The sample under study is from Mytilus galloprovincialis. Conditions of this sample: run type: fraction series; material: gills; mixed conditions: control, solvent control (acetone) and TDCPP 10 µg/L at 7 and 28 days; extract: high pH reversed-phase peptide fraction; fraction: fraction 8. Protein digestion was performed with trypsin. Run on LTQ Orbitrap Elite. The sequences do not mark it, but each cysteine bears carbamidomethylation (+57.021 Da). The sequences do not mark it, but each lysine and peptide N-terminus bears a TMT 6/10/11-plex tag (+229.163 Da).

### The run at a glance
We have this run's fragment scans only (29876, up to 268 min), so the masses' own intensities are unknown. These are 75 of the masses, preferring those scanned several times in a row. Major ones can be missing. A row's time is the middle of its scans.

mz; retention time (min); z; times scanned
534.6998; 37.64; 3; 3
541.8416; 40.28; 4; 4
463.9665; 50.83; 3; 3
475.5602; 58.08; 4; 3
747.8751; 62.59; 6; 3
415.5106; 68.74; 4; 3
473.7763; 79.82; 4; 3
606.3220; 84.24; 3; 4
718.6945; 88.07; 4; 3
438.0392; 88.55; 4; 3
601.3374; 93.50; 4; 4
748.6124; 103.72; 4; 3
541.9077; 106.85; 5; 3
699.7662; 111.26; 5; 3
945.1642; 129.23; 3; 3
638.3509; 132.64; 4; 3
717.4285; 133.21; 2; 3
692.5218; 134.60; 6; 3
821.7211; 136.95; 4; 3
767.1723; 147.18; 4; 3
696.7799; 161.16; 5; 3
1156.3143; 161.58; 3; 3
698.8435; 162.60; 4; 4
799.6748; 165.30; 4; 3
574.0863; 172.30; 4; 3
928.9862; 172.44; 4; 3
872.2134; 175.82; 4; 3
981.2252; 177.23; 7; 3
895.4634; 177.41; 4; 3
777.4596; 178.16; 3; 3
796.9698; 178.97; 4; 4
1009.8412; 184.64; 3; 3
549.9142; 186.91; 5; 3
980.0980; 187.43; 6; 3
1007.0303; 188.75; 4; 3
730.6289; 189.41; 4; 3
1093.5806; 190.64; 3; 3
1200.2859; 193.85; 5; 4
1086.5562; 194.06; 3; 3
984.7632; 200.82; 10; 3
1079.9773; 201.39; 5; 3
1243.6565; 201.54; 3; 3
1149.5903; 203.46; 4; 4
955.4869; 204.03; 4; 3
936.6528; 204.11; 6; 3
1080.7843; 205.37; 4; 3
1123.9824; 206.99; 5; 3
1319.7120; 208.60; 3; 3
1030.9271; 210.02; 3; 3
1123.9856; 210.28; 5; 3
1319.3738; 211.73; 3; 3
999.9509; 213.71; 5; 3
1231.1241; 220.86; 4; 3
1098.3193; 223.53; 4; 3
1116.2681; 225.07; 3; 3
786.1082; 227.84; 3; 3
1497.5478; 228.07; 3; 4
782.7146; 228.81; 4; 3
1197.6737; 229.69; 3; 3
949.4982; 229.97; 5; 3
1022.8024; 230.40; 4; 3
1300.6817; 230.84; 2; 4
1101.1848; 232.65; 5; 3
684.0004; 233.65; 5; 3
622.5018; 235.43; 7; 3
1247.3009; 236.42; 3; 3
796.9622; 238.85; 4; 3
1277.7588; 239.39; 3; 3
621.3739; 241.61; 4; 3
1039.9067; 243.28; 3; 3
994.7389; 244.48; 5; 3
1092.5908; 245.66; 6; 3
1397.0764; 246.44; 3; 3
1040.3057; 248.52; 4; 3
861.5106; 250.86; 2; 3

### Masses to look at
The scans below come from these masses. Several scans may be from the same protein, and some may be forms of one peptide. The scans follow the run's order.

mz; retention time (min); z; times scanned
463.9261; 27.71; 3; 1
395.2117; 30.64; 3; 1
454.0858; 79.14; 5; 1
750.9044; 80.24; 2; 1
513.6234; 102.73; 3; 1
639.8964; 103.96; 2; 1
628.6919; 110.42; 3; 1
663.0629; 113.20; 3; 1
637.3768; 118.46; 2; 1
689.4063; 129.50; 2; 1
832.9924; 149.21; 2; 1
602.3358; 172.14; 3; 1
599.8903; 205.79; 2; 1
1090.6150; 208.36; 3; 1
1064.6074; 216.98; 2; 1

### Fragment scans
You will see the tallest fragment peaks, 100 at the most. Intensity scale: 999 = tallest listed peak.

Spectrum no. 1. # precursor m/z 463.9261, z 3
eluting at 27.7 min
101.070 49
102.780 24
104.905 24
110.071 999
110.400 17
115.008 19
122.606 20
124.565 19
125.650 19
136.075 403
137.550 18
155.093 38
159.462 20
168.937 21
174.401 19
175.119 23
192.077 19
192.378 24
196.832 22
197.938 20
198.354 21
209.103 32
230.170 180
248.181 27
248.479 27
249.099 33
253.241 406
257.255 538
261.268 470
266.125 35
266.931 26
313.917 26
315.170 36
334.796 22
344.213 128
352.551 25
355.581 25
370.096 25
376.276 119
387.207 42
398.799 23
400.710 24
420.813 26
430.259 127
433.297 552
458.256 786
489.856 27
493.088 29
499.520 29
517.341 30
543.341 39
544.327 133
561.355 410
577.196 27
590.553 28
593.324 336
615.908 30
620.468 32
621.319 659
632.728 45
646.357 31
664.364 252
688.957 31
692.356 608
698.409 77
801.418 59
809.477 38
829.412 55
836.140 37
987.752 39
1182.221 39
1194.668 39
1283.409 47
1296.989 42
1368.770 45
Top hit: NNYAHQGK
P(correct): 99%
Not ruled out: n/a
From: C1q domain-containing protein (MGAL_10B042162, A0A8B6FXF1)
Labelled peaks:
101.070	imm Q
110.071	imm H
136.075	imm Y
209.103	int. AH
230.170	whole tag
266.125	int. HQ
344.213	b(1)
376.276	y(1)
430.259	a(2)
433.297	y(2)
458.256	b(2)
543.341	y(3)-H2O
544.327	y(3)-NH3
561.355	y(3)
593.324	a(3)
621.319	b(3)
664.364	a(4)
692.356	b(4)
698.409	y(4)
801.418	a(5)
829.412	b(5)

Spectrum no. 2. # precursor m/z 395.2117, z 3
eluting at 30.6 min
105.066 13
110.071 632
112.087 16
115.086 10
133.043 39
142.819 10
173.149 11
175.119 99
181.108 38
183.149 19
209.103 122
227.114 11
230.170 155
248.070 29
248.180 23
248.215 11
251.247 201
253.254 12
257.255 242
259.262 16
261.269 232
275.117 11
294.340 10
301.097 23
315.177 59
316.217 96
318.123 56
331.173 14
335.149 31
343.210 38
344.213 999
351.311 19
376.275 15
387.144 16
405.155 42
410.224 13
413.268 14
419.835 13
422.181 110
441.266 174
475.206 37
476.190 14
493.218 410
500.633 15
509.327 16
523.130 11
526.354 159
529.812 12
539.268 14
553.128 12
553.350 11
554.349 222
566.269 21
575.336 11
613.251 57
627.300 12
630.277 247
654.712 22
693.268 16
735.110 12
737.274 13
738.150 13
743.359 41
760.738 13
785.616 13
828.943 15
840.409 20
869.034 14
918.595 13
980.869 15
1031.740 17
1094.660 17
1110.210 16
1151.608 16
Top hit: NPLHASCR
P(correct): 99%
Not ruled out: n/a
From: Uncharacterized protein (MGAL_10B060991, A0A8B6EX90)
Labelled peaks:
110.071	imm H
112.087	imm R-NH3
133.043	imm C(cam)
175.119	y(1)
181.108	int. HA-CO
209.103	int. HA
230.170	whole tag
248.070	int. SC
316.217	a(1)
318.123	y(2)-NH3
335.149	y(2)
344.213	b(1)
405.155	y(3)-NH3
413.268	a(2)
422.181	y(3)
441.266	b(2)
475.206	y(4)-H2O
476.190	y(4)-NH3
493.218	y(4)
526.354	a(3)
554.349	b(3)
613.251	y(5)-NH3
630.277	y(5)
743.359	y(6)
840.409	y(7)

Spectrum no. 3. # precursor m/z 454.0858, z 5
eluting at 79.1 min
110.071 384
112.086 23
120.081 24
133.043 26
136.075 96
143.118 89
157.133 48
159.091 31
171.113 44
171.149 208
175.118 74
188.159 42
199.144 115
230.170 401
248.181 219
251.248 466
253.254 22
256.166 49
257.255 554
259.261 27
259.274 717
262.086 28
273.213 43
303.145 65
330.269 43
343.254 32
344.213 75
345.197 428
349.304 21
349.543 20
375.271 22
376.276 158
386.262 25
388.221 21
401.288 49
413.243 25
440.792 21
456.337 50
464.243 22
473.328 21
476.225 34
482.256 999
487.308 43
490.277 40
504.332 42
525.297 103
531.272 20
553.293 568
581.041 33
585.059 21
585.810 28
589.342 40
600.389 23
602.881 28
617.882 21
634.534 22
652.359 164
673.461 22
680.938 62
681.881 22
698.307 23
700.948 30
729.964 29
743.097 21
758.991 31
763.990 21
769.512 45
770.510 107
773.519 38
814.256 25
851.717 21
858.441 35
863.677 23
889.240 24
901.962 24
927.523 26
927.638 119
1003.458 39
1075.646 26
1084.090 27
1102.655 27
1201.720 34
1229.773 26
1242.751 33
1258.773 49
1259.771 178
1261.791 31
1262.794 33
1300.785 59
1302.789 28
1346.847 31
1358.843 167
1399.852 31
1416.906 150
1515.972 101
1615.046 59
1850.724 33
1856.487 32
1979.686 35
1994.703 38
Top hit: DHAVVVGIYRPPKK
P(correct): 99%
Not ruled out: n/a
From: rRNA 2'-O-methyltransferase fibrillarin (MGAL_10B073723, A0A8B6ENU1)
Labelled peaks:
110.071	imm H
112.086	imm R-NH3
136.075	imm Y
230.170	whole tag
256.166	int. VVG
345.197	b(1)
376.276	y(1)
464.243	b(2)-H2O
482.256	b(2)
490.277	int. GIYR
525.297	a(3)
553.293	b(3)
652.359	b(4)
927.638	y(4)
1229.773	y(6)-NH3
1416.906	y(8)
1515.972	y(9)
1615.046	y(10)

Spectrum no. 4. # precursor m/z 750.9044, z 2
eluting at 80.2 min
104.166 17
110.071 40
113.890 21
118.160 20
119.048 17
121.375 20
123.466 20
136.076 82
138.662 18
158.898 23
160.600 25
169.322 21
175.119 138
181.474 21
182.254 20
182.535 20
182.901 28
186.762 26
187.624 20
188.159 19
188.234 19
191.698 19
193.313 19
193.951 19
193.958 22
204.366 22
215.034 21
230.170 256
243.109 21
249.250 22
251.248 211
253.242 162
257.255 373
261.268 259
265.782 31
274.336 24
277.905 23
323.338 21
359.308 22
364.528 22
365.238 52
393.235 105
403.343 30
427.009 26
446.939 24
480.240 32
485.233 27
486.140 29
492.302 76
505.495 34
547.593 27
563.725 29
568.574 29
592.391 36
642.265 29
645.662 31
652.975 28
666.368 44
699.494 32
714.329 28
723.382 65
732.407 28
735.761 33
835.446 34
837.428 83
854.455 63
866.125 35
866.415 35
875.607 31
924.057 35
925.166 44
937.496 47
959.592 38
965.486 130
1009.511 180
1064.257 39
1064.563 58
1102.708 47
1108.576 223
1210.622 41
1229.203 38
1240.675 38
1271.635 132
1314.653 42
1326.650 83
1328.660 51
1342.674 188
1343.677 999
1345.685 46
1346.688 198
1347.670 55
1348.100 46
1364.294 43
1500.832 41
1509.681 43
Top hit: YVSSGNQVYVR
P(correct): 99%
Not ruled out: n/a
From: C1q domain-containing protein (MGAL_10B042162, A0A8B6FXF1)
Labelled peaks:
136.076	imm Y
175.119	y(1)
230.170	whole tag
365.238	a(1)
393.235	b(1)
492.302	b(2)
666.368	b(4)
723.382	b(5)
835.446	y(7)
837.428	b(6)
937.496	a(7)
965.486	b(7)
1009.511	y(9)
1064.563	b(8)
1108.576	y(10)

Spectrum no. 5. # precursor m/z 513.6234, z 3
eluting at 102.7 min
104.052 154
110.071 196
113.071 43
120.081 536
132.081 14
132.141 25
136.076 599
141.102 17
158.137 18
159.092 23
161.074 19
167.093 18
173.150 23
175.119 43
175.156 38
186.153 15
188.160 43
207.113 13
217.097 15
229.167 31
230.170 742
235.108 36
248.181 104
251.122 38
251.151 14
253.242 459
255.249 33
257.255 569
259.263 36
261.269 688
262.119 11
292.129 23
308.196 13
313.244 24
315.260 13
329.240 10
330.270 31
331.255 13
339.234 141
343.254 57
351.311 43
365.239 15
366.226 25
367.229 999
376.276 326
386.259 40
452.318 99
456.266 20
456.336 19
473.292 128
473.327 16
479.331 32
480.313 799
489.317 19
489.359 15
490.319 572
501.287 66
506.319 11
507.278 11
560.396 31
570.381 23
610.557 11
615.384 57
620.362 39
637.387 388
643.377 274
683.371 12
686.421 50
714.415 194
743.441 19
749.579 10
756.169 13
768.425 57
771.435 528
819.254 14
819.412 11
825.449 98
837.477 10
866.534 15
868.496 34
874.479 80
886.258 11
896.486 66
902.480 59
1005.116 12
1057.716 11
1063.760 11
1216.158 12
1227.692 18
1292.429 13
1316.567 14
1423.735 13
Top hit: HIYAGMFNK
P(correct): 99%
Not ruled out: n/a
From: FK506-binding protein 4/5 (MGAL_10B038088, A0A8B6G5C9)
Labelled peaks:
104.052	imm M
110.071	imm H
120.081	imm F
136.076	imm Y
207.113	int. YA-CO
230.170	whole tag
235.108	int. YA
262.119	int. FN
292.129	int. YAG
339.234	a(1)
367.229	b(1)
376.276	y(1)
452.318	a(2)
473.292	y(2)-NH3
480.313	b(2)
490.319	y(2)
615.384	a(3)
620.362	y(3)-NH3
637.387	y(3)
643.377	b(3)
686.421	a(4)
714.415	b(4)
743.441	a(5)
768.425	y(4)
771.435	b(5)
825.449	y(5)
874.479	a(6)
896.486	y(6)
902.480	b(6)

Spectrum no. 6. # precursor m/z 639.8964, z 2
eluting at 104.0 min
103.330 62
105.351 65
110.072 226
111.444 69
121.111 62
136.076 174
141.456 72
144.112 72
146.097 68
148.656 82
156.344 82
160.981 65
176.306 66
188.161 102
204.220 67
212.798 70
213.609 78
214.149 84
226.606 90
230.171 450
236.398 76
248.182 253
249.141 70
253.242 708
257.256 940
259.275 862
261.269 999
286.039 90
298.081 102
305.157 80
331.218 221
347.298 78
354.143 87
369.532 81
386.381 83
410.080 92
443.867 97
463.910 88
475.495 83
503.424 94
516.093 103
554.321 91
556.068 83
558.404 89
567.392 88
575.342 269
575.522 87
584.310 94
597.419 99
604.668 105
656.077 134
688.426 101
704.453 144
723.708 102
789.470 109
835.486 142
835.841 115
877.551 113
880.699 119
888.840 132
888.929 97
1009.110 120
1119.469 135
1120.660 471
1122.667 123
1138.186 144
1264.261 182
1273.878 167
Top hit: TIMLTNK
P(correct): 70%
Not ruled out: n/a
From: Hydrocephalus-inducing protein (MGAL_10B001985, A0A8B6ER63), if the peptide is right
Labelled peaks:
230.171	whole tag
331.218	b(1)
575.342	b(3)
688.426	b(4)
704.453	y(4)
789.470	b(5)
835.486	y(5)

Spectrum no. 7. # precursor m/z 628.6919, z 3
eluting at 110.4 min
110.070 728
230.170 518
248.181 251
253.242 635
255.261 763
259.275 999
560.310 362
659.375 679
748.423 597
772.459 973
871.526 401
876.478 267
Top hit: GICVIVHGAPMSGK
P(correct): 90%
Not ruled out: n/a
From: Hydrocephalus-inducing protein (MGAL_10B001985, A0A8B6ER63)
Labelled peaks:
110.070	imm H
230.170	whole tag
560.310	b(3)
659.375	b(4)
748.423	y(5)
772.459	b(5)
871.526	b(6)
876.478	y(7)

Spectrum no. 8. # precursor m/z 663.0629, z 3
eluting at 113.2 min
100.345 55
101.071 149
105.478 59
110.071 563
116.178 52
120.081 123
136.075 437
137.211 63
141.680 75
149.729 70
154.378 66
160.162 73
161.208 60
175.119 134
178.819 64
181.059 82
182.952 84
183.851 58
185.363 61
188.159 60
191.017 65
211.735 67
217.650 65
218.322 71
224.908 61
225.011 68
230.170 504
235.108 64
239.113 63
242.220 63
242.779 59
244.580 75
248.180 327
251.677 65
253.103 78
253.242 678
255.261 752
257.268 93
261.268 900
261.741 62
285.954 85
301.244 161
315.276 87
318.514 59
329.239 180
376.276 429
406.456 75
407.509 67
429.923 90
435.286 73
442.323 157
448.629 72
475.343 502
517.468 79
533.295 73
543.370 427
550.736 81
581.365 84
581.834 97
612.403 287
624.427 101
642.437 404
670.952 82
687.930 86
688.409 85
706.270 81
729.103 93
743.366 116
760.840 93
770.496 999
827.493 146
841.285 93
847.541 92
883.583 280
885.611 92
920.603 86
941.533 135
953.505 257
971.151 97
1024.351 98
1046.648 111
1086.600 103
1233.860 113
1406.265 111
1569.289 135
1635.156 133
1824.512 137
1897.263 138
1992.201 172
Top hit: VITVQLYNSQHVK
P(correct): 99%
Not ruled out: n/a
From: Hydrocephalus-inducing protein (MGAL_10B001985, A0A8B6ER63)
Labelled peaks:
101.071	imm Q
110.071	imm H
136.075	imm Y
230.170	whole tag
301.244	a(1)
329.239	b(1)
376.276	y(1)
442.323	b(2)
475.343	y(2)
543.370	b(3)
612.403	y(3)
624.427	b(4)-H2O
642.437	b(4)
770.496	b(5)
827.493	y(5)
883.583	b(6)
941.533	y(6)
1046.648	b(7)
1086.600	y(7)-H2O

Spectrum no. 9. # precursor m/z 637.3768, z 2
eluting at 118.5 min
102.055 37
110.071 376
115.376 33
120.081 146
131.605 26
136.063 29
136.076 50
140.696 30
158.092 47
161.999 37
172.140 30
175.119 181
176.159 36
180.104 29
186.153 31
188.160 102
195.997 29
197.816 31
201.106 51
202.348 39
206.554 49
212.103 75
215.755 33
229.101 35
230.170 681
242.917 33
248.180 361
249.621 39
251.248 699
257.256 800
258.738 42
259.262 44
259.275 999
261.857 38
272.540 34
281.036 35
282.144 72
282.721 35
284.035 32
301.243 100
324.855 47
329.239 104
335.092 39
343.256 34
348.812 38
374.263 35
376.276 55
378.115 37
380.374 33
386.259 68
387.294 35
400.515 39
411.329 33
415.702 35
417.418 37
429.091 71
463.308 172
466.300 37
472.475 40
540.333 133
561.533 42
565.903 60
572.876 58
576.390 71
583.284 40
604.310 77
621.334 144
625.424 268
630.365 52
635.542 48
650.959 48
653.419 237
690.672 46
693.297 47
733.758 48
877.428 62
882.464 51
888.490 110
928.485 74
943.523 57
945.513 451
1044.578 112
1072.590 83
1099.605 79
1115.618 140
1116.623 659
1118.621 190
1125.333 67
Top hit: VGPGLPTTFR
P(correct): 98%
Not ruled out: n/a
From: Hydrocephalus-inducing protein (MGAL_10B001985, A0A8B6ER63)
Labelled peaks:
120.081	imm F
158.092	y(1)-NH3
175.119	y(1)
230.170	whole tag
301.243	a(1)
329.239	b(1)
386.259	b(2)
540.333	b(4)
604.310	y(5)-NH3
621.334	y(5)
625.424	a(5)
653.419	b(5)
888.490	y(8)
928.485	y(9)-NH3
945.513	y(9)

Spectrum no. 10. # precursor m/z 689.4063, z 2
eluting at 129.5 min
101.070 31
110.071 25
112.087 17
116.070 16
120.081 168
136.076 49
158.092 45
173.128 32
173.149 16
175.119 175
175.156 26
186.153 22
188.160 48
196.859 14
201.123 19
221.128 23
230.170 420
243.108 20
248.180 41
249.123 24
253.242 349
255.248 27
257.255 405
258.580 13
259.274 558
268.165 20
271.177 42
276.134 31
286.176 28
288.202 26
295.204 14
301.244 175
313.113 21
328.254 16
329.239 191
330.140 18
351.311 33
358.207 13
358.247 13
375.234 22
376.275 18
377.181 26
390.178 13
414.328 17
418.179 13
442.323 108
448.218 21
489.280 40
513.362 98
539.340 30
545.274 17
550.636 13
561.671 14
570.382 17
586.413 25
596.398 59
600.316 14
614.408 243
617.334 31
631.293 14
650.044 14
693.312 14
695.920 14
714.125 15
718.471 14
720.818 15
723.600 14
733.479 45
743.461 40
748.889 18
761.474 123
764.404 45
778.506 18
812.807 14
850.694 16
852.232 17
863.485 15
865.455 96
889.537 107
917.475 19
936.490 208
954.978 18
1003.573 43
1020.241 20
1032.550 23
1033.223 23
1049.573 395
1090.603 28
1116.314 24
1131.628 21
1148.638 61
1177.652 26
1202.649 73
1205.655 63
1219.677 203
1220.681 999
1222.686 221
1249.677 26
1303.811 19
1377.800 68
Top hit: VIATFQNSLR
P(correct): 99%
Not ruled out: n/a
From: Uncharacterized protein (MGAL_10B087404, A0A8B6FSV1)
Labelled peaks:
101.070	imm Q
112.087	imm R-NH3
120.081	imm F
158.092	y(1)-NH3
175.119	y(1)
230.170	whole tag
268.165	int. IAT-H2O
271.177	y(2)-NH3
286.176	int. IAT
288.202	y(2)
301.244	a(1)
329.239	b(1)
330.140	int. QNS
358.207	y(3)-NH3
375.234	y(3)
377.181	int. TFQ
390.178	int. FQN
414.328	a(2)
442.323	b(2)
448.218	int. ATFQ
489.280	y(4)
513.362	b(3)
586.413	a(4)
596.398	b(4)-H2O
600.316	y(5)-NH3
614.408	b(4)
617.334	y(5)
733.479	a(5)
743.461	b(5)-H2O
761.474	b(5)
764.404	y(6)
865.455	y(7)
889.537	b(6)
936.490	y(8)
1003.573	b(7)
1032.550	y(9)-NH3
1049.573	y(9)
1090.603	b(8)
1377.800	prec

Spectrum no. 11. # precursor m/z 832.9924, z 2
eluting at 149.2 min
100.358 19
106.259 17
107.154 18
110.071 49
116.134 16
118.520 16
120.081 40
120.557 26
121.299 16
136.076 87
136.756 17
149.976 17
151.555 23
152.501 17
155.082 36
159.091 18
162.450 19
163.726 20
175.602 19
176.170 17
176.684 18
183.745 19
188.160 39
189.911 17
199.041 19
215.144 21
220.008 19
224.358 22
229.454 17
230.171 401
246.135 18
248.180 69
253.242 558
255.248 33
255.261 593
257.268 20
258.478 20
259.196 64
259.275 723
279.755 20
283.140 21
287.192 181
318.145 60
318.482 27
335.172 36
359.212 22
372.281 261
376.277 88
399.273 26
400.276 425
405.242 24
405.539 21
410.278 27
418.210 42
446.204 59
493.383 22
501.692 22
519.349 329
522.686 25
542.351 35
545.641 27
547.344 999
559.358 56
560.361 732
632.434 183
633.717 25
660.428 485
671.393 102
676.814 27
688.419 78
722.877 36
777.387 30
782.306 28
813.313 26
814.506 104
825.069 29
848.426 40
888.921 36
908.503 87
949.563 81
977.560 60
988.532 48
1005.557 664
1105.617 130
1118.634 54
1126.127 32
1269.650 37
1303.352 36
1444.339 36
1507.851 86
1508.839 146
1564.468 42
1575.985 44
Top hit: GLFLPGYQPSK
P(correct): 99%
Not ruled out: n/a
From: 4-hydroxyphenylpyruvate dioxygenase (MGAL_10B086676, A0A8B6BF89)
Labelled peaks:
120.081	imm F
136.076	imm Y
155.082	int. PG
230.171	whole tag
259.196	a(1)
287.192	b(1)
318.145	int. PGY
372.281	a(2)
376.277	y(1)
400.276	b(2)
446.204	int. PGYQ
519.349	a(3)
542.351	y(3)-H2O
547.344	b(3)
560.361	y(3)
632.434	a(4)
660.428	b(4)
671.393	y(4)-NH3
688.419	y(4)
814.506	b(6)
908.503	y(6)
977.560	b(7)
988.532	y(7)-NH3
1005.557	y(7)
1105.617	b(8)
1118.634	y(8)

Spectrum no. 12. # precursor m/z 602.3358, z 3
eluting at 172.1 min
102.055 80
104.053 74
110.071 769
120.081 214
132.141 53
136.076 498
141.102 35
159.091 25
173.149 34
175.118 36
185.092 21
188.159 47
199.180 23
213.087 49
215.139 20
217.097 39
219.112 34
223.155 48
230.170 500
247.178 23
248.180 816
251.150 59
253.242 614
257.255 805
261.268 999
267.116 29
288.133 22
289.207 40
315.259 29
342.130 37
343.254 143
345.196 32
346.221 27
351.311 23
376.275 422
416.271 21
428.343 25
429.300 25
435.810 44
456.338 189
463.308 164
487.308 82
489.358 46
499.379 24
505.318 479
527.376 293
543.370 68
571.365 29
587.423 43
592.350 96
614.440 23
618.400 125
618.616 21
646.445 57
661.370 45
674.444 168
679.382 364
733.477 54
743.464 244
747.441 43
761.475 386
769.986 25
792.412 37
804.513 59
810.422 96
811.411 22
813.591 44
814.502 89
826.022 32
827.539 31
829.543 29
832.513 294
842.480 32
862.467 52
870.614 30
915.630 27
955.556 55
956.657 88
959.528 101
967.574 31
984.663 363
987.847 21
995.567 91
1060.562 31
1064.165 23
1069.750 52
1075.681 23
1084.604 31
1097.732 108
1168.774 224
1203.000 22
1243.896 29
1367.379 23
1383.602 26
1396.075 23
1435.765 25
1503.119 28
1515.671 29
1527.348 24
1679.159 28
Top hit: LIAFSAYMSESK
P(correct): 99%
Not ruled out: n/a
From: C1q domain-containing protein (MGAL_10B042162, A0A8B6FXF1)
Labelled peaks:
102.055	imm E
104.053	imm M
120.081	imm F
136.076	imm Y
223.155	y(2)-H2O++
230.170	whole tag
315.259	a(1)
343.254	b(1)
376.275	y(1)
428.343	a(2)
456.338	b(2)
463.308	y(2)
499.379	a(3)
527.376	b(3)
592.350	y(3)
646.445	a(4)
661.370	y(4)-H2O
674.444	b(4)
679.382	y(4)
733.477	a(5)
743.464	b(5)-H2O
761.475	b(5)
792.412	y(5)-H2O
804.513	a(6)
810.422	y(5)
814.502	b(6)-H2O
832.513	b(6)
967.574	a(7)
995.567	b(7)

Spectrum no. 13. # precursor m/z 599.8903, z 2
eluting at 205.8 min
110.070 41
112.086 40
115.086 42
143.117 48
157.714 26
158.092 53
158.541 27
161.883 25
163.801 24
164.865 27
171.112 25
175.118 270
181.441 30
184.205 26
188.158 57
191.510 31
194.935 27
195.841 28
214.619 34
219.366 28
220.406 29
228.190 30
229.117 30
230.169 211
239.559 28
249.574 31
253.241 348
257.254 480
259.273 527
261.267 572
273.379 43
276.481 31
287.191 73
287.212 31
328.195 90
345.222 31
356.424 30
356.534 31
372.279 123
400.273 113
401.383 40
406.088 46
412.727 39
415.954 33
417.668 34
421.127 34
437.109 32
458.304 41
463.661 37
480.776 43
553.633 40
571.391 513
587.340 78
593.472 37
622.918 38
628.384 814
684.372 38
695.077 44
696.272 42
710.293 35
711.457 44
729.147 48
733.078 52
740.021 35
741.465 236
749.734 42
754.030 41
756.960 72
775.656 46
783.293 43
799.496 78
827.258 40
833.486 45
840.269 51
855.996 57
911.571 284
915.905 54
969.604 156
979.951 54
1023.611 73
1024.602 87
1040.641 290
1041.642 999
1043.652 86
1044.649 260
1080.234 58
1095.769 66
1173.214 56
Top hit: GILDLLGIR
P(correct): 90%
Not ruled out: n/a
From: Uncharacterized protein (MGAL_10B062356, A0A8B6G2G3)
Labelled peaks:
112.086	imm R-NH3
158.092	y(1)-NH3
175.118	y(1)
230.169	whole tag
287.191	b(1)
328.195	y(3)-NH3
345.222	y(3)
372.279	a(2)
400.273	b(2)
458.304	y(4)
571.391	y(5)
628.384	b(4)
741.465	b(5)
799.496	y(7)
911.571	b(7)

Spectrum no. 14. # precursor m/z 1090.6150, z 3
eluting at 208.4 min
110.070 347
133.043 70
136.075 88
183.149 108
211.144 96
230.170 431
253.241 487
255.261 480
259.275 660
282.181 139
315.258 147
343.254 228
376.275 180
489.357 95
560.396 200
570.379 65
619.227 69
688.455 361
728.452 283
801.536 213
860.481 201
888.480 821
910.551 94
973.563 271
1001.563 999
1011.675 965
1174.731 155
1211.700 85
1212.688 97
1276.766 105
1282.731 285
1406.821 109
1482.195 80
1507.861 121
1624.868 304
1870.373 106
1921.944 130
Top hit: IINTGCIPLALGGDHTMTYPILQAIK picked at isotope +1
P(correct): 99%
Not ruled out: n/a
From: Agmatinase (MGAL_10B027485, A0A8B6CMS6)
Labelled peaks:
110.070	imm H
133.043	imm C(cam)
136.075	imm Y
183.149	int. IP-CO
211.144	int. IP
230.170	whole tag
282.181	int. PLA
315.258	a(1)
343.254	b(1)
376.275	y(1)
489.357	y(2)
560.396	y(3)
570.379	b(3)
688.455	y(4)
728.452	b(5)
801.536	y(5)
860.481	a(6)
888.480	b(6)
973.563	a(7)
1001.563	b(7)
1011.675	y(7)
1174.731	y(8)
1211.700	b(9)
1282.731	b(10)
1406.821	y(10)
1507.861	y(11)

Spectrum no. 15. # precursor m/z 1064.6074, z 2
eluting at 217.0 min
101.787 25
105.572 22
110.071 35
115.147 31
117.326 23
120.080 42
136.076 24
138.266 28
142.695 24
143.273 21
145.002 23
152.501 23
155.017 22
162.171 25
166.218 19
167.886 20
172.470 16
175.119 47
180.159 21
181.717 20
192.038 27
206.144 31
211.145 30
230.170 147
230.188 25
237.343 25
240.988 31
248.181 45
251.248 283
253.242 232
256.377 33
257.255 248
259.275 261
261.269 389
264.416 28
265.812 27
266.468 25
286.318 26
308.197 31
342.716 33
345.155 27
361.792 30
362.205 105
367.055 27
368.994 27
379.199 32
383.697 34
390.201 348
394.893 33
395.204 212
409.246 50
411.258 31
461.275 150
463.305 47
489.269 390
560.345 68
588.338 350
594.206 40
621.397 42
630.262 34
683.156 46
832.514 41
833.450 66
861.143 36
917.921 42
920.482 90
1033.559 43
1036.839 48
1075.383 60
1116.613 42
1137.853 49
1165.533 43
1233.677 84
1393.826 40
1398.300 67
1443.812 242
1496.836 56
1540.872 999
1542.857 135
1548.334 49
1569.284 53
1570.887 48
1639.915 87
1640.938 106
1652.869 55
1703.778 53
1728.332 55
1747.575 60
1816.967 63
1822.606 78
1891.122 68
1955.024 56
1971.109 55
Top hit: CVVPPITVLSPILDYGR
P(correct): 99%
Not ruled out: n/a
From: Hydrocephalus-inducing protein (MGAL_10B001985, A0A8B6ER63)
Labelled peaks:
136.076	imm Y
175.119	y(1)
211.145	int. PI
230.170	whole tag
308.197	int. PPI
362.205	a(1)
390.201	b(1)
395.204	y(3)
409.246	int. PPIT
411.258	int. PITV
461.275	a(2)
489.269	b(2)
560.345	a(3)
588.338	b(3)
621.397	int. PPITVL
833.450	y(7)
920.482	y(8)
1033.559	y(9)
1233.677	y(11)
1443.812	y(13)
1540.872	y(14)

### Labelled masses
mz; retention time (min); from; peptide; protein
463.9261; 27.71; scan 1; NNYAHQGK; C1q domain-containing protein (A0A8B6FXF1)
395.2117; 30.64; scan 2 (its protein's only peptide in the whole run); NPLHASCR; Uncharacterized protein (A0A8B6EX90) (rests on one peptide)
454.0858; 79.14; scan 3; DHAVVVGIYRPPKK; rRNA 2'-O-methyltransferase fibrillarin (A0A8B6ENU1)
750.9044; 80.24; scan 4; YVSSGNQVYVR; C1q domain-containing protein (A0A8B6FXF1)
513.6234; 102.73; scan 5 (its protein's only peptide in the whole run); HIYAGMFNK; FK506-binding protein 4/5 (A0A8B6G5C9) (rests on one peptide)
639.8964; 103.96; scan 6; TIMLTNK (uncertain); Hydrocephalus-inducing protein (A0A8B6ER63), if the peptide is right
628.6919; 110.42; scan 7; GICVIVHGAPMSGK; Hydrocephalus-inducing protein (A0A8B6ER63)
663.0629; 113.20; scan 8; VITVQLYNSQHVK; Hydrocephalus-inducing protein (A0A8B6ER63)
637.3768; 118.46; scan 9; VGPGLPTTFR; Hydrocephalus-inducing protein (A0A8B6ER63)
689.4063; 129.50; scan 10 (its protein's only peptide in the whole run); VIATFQNSLR; Uncharacterized protein (A0A8B6FSV1) (rests on one peptide)
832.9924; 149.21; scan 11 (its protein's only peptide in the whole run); GLFLPGYQPSK; 4-hydroxyphenylpyruvate dioxygenase (A0A8B6BF89) (rests on one peptide)
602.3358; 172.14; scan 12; LIAFSAYMSESK; C1q domain-containing protein (A0A8B6FXF1)
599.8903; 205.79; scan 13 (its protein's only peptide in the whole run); GILDLLGIR; Uncharacterized protein (A0A8B6G2G3) (rests on one peptide)
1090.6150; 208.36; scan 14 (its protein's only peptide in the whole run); IINTGCIPLALGGDHTMTYPILQAIK picked at isotope +1; Agmatinase (A0A8B6CMS6) (rests on one peptide)
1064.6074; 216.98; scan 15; CVVPPITVLSPILDYGR; Hydrocephalus-inducing protein (A0A8B6ER63)

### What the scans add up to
- Scans 1, 4 and 12: 3 peptides of C1q domain-containing protein (MGAL_10B042162, A0A8B6FXF1). These scans cover residues 28-39 and 138-156 of its 174 residues.
- Scans 7, 8, 9 and 15: 4 peptides of Hydrocephalus-inducing protein (MGAL_10B001985, A0A8B6ER63). These scans cover residues 156-165, 696-712, 1784-1796 and 2087-2100 of its 3293 residues. Scan 6 may belong here too.